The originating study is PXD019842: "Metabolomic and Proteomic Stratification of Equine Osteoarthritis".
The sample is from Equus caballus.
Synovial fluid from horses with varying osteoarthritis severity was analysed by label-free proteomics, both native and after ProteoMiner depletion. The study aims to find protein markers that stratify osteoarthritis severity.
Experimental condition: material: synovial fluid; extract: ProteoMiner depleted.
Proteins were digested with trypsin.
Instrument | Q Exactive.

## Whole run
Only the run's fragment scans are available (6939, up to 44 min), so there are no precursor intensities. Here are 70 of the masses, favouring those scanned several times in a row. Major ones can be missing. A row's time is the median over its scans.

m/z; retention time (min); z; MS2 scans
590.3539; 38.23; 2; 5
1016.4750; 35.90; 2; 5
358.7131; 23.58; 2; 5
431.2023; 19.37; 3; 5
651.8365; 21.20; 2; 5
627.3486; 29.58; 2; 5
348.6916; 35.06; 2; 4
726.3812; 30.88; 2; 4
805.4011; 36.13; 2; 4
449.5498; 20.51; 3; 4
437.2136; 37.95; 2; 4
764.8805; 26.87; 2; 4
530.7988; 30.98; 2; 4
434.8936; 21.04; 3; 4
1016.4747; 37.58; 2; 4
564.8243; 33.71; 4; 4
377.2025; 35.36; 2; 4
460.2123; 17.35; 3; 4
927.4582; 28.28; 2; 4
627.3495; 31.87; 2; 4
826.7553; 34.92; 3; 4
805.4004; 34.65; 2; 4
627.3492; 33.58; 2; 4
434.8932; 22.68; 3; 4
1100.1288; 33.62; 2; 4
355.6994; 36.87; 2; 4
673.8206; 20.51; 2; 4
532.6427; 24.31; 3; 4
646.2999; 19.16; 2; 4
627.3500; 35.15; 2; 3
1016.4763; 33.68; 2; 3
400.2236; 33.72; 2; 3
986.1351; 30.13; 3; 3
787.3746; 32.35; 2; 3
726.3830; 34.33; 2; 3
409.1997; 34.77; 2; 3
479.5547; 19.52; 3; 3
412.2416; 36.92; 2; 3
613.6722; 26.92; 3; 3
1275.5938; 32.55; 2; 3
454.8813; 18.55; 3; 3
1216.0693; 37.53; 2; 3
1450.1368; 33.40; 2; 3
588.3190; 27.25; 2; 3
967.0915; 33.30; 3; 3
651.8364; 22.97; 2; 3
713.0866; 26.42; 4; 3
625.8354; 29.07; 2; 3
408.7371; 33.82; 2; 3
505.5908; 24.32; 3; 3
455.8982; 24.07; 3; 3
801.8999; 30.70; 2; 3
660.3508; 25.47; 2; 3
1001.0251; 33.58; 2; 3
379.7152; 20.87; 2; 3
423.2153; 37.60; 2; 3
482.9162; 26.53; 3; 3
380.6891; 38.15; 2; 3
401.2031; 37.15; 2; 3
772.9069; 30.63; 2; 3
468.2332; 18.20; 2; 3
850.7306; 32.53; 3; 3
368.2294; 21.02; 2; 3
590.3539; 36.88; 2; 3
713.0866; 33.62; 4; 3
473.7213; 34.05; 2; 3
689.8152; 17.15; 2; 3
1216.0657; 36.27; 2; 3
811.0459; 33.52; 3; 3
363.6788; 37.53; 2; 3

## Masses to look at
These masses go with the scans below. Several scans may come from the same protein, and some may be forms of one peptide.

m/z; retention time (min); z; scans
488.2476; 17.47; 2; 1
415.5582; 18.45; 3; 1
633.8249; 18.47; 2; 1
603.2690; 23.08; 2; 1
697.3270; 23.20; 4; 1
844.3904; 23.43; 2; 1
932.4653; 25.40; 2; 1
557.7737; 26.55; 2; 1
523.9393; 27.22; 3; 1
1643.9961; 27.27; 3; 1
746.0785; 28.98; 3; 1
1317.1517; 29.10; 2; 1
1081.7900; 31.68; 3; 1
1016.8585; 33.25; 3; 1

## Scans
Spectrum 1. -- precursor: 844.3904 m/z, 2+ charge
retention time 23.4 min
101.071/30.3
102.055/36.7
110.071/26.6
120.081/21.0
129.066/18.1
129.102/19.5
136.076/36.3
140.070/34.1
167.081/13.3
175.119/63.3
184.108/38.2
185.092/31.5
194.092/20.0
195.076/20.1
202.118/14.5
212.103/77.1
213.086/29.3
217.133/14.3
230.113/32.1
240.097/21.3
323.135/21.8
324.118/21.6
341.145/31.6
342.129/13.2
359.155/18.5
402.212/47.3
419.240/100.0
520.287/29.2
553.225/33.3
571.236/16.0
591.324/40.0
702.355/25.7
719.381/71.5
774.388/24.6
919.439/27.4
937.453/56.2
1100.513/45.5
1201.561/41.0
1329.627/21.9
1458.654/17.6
Candidate sequences:
#1 QTEQTYW[Dioxidation]QATPFR (confidence 0.90)
Fragment annotation: a1 (101.07); immonium E (102.06); immonium F (120.08); immonium Y (136.08); y1 (175.12); a2 (202.12); b2-H2O (212.10); b2-NH3 (213.09); b2 (230.11); b3-H2O (341.15); b3-NH3 (342.13); b3 (359.16); y3-NH3 (402.21); y3 (419.24); y4 (520.29); b5-NH3 (571.24); y5 (591.32); y6-NH3 (702.36); y6 (719.38); y7-H2O (919.44); y7 (937.45); y8 (1100.51); y9 (1201.56); y10 (1329.63); y11 (1458.65)

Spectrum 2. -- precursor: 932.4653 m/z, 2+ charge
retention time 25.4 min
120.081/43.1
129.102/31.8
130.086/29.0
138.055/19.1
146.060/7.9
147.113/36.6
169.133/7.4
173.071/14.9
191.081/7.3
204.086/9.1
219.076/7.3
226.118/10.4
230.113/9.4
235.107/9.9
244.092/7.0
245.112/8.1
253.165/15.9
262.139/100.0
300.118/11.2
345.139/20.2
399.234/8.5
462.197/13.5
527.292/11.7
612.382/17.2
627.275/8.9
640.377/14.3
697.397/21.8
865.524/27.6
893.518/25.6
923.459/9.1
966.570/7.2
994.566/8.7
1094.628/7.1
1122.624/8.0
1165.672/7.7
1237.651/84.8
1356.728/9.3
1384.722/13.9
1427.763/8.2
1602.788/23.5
Candidate sequences:
#1 LREQLGPVTQDFW[Dioxidation]DK (confidence 0.90)
Fragment annotation: immonium F (120.08); y1-H2O (129.10); y1-NH3 (130.09); y1 (147.11); internal-TQ (230.11); internal-QD (244.09); y2-NH3 (245.11); b2-NH3 (253.17); y2 (262.14); internal-TQD (345.14); b3 (399.23); y3-H2O (462.20); b4 (527.29); a5 (612.38); y4 (627.28); b5 (640.38); b6 (697.40); a8 (865.52); b8 (893.52); precursor-H2O++ (923.46); a9 (966.57); b9 (994.57); a10 (1094.63); b10 (1122.62); b11 (1237.65); a12 (1356.73); b12 (1384.72); b13 (1602.79)

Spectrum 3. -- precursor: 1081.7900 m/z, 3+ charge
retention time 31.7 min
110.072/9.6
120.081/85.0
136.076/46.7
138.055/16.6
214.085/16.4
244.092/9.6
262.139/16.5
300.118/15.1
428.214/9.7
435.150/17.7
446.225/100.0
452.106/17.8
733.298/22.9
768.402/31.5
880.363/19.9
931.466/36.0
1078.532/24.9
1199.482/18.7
Candidate sequences:
#1 YRLTYAYFM[Oxidation]GGEAGDAFDGFDFGDDPSDK (confidence 0.90)
Fragment annotation: immonium F (120.08); immonium Y (136.08); internal-GGE (244.09); y2 (262.14); internal-DPS (300.12); y4-H2O (428.21); internal-DGFD (435.15); y4 (446.23); y7 (733.30); b6 (768.40); y8 (880.36); b7 (931.47); b8 (1078.53); y11 (1199.48)

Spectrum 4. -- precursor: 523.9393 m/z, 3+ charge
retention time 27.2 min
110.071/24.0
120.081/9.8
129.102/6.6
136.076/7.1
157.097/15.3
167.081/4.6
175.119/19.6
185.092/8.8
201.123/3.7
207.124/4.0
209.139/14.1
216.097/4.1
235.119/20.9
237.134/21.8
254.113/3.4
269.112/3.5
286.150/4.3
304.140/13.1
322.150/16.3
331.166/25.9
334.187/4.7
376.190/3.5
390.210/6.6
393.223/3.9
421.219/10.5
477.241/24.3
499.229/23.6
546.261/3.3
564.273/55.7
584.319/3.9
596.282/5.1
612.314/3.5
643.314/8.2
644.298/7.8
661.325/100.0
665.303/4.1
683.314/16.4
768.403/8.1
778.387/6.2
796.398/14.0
Candidate sequences:
#1 SPHVFDLLPSSSQR (confidence 0.99)
Fragment annotation: immonium H (110.07); immonium F (120.08); a2 (157.10); b2-H2O (167.08); y1 (175.12); b2 (185.09); internal-PH-CO (207.12); internal-HV-CO (209.14); internal-SQ (216.10); internal-PH (235.12); internal-HV (237.13); y2-NH3 (286.15); b3-H2O (304.14); b3 (322.15); y6++ (331.17); internal-PHV (334.19); y3 (390.21); a4 (393.22); b4 (421.22); y4 (477.24); internal-HVFD (499.23); y5-H2O (546.26); y5 (564.27); internal-PHVFD (596.28); y6-H2O (643.31); y6-NH3 (644.30); y6 (661.33); b6-H2O (665.30); b6 (683.31); a7 (768.40); b7-H2O (778.39); b7 (796.40)

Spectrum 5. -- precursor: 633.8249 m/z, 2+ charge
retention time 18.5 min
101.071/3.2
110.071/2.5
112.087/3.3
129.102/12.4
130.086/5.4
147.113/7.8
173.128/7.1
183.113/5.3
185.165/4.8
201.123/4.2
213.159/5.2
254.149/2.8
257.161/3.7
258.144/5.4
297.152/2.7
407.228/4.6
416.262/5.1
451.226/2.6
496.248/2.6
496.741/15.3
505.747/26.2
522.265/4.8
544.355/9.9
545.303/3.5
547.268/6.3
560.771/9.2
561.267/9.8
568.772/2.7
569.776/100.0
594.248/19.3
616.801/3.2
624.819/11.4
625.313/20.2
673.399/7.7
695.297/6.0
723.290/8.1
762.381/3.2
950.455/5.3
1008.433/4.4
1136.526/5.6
Candidate sequences:
#1 ISANADELRQK with a sodium ion in place of a proton (+21.982 Da); the site is not settled (confidence 0.90)
Fragment annotation: immonium Q (101.07); immonium R-NH3 (112.09); y1-H2O (129.10); y1-NH3 (130.09); y1 (147.11); a2 (173.13); b2-H2O (183.11); b2 (201.12); b3-H2O (254.15); y2-H2O (257.16); y2-NH3 (258.14); b9++ (496.74); y4 (544.36); b10++ (560.77); b10++ 13C (561.27); y10-NH3++ (568.77); b6 (594.25); precursor-H2O++ (624.82); precursor-NH3++ (625.31); y5 (673.40); a7 (695.30); b7 (723.29); y10-NH3 (1136.53)

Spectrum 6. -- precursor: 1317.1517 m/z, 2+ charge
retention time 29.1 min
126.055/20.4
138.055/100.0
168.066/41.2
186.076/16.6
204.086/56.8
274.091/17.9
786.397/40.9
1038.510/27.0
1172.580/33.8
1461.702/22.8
Candidate sequences:
#1 TILDDLRTEDQFSVVDFNHNVR (confidence 0.60)
Fragment annotation: y6 (786.40); y17++ (1038.51); b10 (1172.58); y12 (1461.70)

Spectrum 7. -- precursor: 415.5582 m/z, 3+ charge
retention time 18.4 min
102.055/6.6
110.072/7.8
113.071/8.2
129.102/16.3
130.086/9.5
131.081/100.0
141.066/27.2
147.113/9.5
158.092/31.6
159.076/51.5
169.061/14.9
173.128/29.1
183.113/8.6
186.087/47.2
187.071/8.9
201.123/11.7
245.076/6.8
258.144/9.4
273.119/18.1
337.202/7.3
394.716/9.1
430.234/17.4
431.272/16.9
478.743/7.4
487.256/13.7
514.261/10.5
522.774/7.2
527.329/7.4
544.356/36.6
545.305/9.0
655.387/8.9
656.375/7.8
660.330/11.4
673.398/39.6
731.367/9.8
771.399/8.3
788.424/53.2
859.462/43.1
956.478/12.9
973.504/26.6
Relative to scan 5, this peptide measures about 21.98 Da lighter. Recurring here: scan 5's b2, y1, y4 and y5.
Candidate sequences:
#1 ISANADELRQK (confidence 0.99)
Fragment annotation: immonium E (102.06); y1-H2O (129.10); y1-NH3 (130.09); internal-SA-CO (131.08); internal-SA-H2O (141.07); y1 (147.11); internal-AN-CO (158.09); internal-SA (159.08); a2 (173.13); b2-H2O (183.11); internal-AN (186.09); internal-AD (187.07); b2 (201.12); internal-DE (245.08); y2-NH3 (258.14); internal-SAN (273.12); y5++ (337.20); y6++ (394.72); y7++ (430.23); y3 (431.27); y8-NH3++ (478.74); y8++ (487.26); y9-NH3++ (514.26); y9++ (522.77); y4-NH3 (527.33); y4 (544.36); y5-H2O (655.39); y5-NH3 (656.38); y5 (673.40); y6-NH3 (771.40); y6 (788.42); y7 (859.46); y8-NH3 (956.48); y8 (973.50)

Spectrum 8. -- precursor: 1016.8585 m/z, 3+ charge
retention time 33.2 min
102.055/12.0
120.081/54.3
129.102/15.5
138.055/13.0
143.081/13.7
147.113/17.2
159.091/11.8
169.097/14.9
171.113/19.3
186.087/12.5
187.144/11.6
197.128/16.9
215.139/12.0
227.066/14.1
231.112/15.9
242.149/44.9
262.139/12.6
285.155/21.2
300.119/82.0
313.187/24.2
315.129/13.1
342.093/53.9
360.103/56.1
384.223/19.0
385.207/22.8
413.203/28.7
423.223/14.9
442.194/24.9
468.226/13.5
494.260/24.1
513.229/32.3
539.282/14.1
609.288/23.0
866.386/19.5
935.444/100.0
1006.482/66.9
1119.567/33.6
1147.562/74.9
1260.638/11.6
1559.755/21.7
Candidate sequences:
#1 AAVAASGLNTLLEGDGQFTLLAPTNEAFEK (confidence 0.90)
Fragment annotation: immonium E (102.06); immonium F (120.08); y1-H2O (129.10); b2 (143.08); y1 (147.11); internal-AP (169.10); internal-AV (171.11); internal-GQ (186.09); internal-TL-CO (187.14); internal-TL-H2O (197.13); internal-TL (215.14); b3 (242.15); internal-GLN (285.16); b4 (313.19); internal-NEA (315.13); b5 (384.22); y3 (423.22); internal-PTNE (442.19); y8++ (468.23); y4 (494.26); internal-PTNEA (513.23); y8 (935.44); y9 (1006.48); y10 (1119.57)
Looks chimeric with: EDDLPSDLPALAADFAEDK (2+), giving y2 (262.14); b3 (360.10); y5 (609.29); y8 (866.39); y11 (1147.56); y12 (1260.64); y15 (1559.76)

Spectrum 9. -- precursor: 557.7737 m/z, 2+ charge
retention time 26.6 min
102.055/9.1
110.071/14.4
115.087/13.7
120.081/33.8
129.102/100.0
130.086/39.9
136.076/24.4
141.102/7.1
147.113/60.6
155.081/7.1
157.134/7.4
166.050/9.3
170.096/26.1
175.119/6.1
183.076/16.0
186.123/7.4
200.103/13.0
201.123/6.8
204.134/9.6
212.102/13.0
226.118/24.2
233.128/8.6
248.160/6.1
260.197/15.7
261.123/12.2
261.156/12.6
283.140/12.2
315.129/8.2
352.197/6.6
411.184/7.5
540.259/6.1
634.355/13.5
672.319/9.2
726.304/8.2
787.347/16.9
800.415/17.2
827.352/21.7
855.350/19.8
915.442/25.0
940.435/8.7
Candidate sequences:
#1 AQDFLEELK plus a sodium ion in place of a proton (+21.982 Da), site not determined (confidence 0.90)
Fragment annotation: immonium E (102.06); immonium F (120.08); y1-H2O (129.10); y1-NH3 (130.09); y1 (147.11); b2-NH3 (183.08); b2 (200.10); y2 (260.20); b3 (315.13); y4 (540.26); b6 (726.30); y6 (800.42); a7 (827.35); b7 (855.35); y7 (915.44)

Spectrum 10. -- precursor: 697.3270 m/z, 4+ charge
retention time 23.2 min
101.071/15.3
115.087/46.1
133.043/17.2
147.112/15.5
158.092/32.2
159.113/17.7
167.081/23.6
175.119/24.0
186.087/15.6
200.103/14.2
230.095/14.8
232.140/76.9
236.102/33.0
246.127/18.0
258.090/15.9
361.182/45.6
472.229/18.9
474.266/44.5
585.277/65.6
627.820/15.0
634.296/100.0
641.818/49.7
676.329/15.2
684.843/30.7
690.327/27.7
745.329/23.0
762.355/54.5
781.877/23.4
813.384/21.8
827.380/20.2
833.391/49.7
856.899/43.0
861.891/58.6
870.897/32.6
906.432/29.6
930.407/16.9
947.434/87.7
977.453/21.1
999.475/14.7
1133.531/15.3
Candidate sequences:
#1 IERNC[Carbamidomethyl]RNPELNPC[Carbamidomethyl]SVNAQC[Carbamidomethyl]IEGR (confidence 0.99)
Fragment annotation: immonium Q (101.07); immonium C(cam) (133.04); y1-NH3 (158.09); y1 (175.12); internal-NA (186.09); internal-AQ (200.10); internal-PC[Carbamidomethyl]-CO (230.10); y2 (232.14); internal-PC[Carbamidomethyl] (258.09); y3 (361.18); b7++ (472.23); y4 (474.27); b9++ (585.28); y5 (634.30); b10++ (641.82); b11-NH3++ (690.33); y6-NH3 (745.33); y6 (762.36); b13++ (827.38); y7 (833.39); b14-H2O++ (861.89); b14++ (870.90); y8-NH3 (930.41); y8 (947.43); b16++ (977.45); y10 (1133.53)

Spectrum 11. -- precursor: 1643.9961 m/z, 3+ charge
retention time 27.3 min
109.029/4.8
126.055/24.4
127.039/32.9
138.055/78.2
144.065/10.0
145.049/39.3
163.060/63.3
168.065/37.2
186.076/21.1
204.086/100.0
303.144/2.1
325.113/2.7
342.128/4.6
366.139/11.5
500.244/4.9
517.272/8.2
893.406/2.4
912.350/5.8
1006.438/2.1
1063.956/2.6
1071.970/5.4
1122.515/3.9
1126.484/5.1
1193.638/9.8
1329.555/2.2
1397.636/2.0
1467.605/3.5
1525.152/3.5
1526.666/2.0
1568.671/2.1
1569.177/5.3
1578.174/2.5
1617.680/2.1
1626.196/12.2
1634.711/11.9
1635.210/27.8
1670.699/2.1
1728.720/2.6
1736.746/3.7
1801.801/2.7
Candidate sequences: no confident match

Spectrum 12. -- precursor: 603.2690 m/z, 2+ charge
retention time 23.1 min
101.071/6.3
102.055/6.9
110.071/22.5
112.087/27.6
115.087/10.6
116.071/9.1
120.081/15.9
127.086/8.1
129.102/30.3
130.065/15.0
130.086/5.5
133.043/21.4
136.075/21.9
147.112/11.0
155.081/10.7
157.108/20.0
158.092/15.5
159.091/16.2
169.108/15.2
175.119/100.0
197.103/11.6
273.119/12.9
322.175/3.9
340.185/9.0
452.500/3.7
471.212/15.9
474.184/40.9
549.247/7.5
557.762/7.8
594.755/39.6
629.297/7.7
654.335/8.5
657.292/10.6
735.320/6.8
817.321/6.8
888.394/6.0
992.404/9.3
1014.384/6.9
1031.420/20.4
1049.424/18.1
Candidate sequences:
#1 RGPC[Carbamidomethyl]WC[Carbamidomethyl]VDR (confidence 0.99)
Fragment annotation: immonium R-NH3 (112.09); internal-GP-CO (127.09); immonium C(cam) (133.04); internal-GP (155.08); y1-H2O (157.11); y1-NH3 (158.09); immonium W (159.09); y1 (175.12); b2-NH3 (197.10); y2-NH3 (273.12); b4 (471.21); y4 (549.25); precursor-NH3++ (594.76); a5 (629.30); b5 (657.29); y5 (735.32); b6 (817.32); y7 (992.40); b8-NH3 (1014.38); b8 (1031.42); y8 (1049.42)

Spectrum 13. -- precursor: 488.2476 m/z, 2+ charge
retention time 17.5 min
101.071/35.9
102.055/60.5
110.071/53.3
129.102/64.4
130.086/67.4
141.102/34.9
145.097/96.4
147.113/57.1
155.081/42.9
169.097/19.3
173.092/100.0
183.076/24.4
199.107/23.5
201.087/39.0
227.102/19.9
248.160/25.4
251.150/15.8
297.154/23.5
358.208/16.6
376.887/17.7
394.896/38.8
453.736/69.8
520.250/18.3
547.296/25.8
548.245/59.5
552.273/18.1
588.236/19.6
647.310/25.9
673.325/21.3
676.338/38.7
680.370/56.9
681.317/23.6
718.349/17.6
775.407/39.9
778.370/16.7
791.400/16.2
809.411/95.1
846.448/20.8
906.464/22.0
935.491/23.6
Candidate sequences:
#1 EAVEHLQK + a sodium ion in place of a proton (+21.982 Da) (site open) (confidence 0.90)
Fragment annotation: immonium Q (101.07); a1 (102.06); immonium H (110.07); y1-H2O (129.10); y1-NH3 (130.09); y1 (147.11); a2 (173.09); b2-H2O (183.08); b2 (201.09); b5 (588.24); y5 (676.34); y6 (775.41); y7 (846.45)

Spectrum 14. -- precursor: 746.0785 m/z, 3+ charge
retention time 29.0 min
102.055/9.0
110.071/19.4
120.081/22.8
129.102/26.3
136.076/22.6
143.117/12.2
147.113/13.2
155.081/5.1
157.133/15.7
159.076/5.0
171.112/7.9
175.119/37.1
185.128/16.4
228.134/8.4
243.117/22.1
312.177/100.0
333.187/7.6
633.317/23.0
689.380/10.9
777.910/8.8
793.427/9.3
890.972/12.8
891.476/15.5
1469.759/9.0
Candidate sequences:
#1 LATGINLFTNRLEGPVLDHR (confidence 0.90)
Fragment annotation: immonium E (102.06); immonium H (110.07); immonium F (120.08); internal-GI-CO (143.12); internal-GP (155.08); a2 (157.13); internal-TG (159.08); internal-GI (171.11); y1 (175.12); b2 (185.13); internal-IN (228.13); y2 (312.18); y7 (793.43); y15++ (890.97); y15++ 13C (891.48)

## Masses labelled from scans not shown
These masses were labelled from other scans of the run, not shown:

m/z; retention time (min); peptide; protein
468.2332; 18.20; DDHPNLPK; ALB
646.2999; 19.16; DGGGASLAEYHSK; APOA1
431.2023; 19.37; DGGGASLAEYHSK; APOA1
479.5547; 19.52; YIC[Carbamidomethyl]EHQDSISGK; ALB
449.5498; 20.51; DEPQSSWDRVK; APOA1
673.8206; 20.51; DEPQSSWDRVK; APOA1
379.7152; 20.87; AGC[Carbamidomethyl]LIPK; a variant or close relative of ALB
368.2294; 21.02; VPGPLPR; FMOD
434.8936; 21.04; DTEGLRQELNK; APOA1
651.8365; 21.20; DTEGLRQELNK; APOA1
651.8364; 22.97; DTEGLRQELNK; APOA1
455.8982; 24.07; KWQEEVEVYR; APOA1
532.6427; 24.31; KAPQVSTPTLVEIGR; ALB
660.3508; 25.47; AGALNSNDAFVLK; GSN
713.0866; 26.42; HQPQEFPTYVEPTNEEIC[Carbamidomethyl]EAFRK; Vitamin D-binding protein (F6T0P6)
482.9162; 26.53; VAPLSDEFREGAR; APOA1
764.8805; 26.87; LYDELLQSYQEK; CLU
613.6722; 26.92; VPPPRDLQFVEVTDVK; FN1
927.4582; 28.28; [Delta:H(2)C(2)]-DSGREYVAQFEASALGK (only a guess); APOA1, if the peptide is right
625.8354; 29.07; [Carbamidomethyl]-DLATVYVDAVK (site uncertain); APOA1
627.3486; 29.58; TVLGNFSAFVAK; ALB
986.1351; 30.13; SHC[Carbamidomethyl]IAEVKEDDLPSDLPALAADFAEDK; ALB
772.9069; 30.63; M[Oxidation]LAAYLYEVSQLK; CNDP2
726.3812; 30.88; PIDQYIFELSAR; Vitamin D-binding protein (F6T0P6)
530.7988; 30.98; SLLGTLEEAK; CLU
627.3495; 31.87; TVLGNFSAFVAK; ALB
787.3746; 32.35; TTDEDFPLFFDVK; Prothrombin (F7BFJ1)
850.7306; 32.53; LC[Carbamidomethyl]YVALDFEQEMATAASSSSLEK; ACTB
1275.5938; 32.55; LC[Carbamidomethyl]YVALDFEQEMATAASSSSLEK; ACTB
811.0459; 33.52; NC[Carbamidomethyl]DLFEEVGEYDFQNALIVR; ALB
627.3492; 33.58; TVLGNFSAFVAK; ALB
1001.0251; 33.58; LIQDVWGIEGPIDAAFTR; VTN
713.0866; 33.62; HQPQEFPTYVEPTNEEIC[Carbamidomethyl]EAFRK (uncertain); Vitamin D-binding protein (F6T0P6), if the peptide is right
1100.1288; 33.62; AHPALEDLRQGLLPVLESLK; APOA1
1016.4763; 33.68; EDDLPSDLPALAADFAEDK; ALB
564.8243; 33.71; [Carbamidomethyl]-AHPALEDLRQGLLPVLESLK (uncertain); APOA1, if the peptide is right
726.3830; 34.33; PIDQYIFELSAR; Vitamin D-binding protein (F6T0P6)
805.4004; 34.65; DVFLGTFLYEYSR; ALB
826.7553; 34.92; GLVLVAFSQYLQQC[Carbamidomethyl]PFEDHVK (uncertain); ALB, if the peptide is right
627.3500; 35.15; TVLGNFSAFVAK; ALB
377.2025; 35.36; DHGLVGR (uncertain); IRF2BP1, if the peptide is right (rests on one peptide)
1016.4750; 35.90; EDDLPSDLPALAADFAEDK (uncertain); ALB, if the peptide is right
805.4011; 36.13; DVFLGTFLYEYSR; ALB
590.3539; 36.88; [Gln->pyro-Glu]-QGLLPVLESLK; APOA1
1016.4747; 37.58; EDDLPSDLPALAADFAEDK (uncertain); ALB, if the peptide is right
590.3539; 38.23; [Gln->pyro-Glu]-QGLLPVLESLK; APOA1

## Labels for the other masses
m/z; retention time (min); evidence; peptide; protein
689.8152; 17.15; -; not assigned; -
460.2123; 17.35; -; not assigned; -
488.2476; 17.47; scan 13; EAVEHLQK + a sodium ion in place of a proton (+21.982 Da) (site open); APOA4
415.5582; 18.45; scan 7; ISANADELRQK; APOA4
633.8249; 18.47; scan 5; ISANADELRQK and a sodium ion in place of a proton (+21.982 Da), position not fixed by the fragments; APOA4
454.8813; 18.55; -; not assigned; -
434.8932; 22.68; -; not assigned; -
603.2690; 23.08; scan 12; RGPC[Carbamidomethyl]WC[Carbamidomethyl]VDR; IGFBP6
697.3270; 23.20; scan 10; IERNC[Carbamidomethyl]RNPELNPC[Carbamidomethyl]SVNAQC[Carbamidomethyl]IEGR; THBS4
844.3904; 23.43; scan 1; QTEQTYW[Dioxidation]QATPFR; THBS4
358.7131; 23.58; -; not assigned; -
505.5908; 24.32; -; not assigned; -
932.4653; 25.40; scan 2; LREQLGPVTQDFW[Dioxidation]DK; APOA1
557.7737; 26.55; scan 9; AQDFLEELK plus a sodium ion in place of a proton (+21.982 Da), site not determined; THBS4
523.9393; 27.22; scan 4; SPHVFDLLPSSSQR; THBS4
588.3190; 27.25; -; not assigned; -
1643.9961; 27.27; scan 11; not assigned; -
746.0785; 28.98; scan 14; LATGINLFTNRLEGPVLDHR; C8B
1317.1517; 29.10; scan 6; TILDDLRTEDQFSVVDFNHNVR (uncertain); ITIH2, if the peptide is right
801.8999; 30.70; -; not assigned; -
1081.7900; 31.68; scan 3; YRLTYAYFM[Oxidation]GGEAGDAFDGFDFGDDPSDK; FGG
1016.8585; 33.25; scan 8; AAVAASGLNTLLEGDGQFTLLAPTNEAFEK; TGFBI
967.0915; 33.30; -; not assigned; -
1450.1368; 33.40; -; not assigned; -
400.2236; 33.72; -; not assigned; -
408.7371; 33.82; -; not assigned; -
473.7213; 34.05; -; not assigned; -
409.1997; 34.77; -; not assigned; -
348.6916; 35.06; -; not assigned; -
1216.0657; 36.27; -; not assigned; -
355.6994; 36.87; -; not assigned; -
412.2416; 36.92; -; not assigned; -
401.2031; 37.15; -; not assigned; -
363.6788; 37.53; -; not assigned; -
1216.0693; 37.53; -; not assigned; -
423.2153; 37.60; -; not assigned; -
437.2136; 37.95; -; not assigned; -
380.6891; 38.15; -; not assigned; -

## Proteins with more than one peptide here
- Scans 1, 4, 9 and 10: 4 peptides of Thrombospondin-4 (THBS4, F7E0P3). These scans cover residues 27-40, 179-187, 420-442 and 815-827 of its 961 residues.
- Scans 5, 7 and 13: 2 peptides of Apolipoprotein A-IV (APOA4, A0A5F5PEE6). These scans cover residues 44-51 and 256-266 of its 381 residues.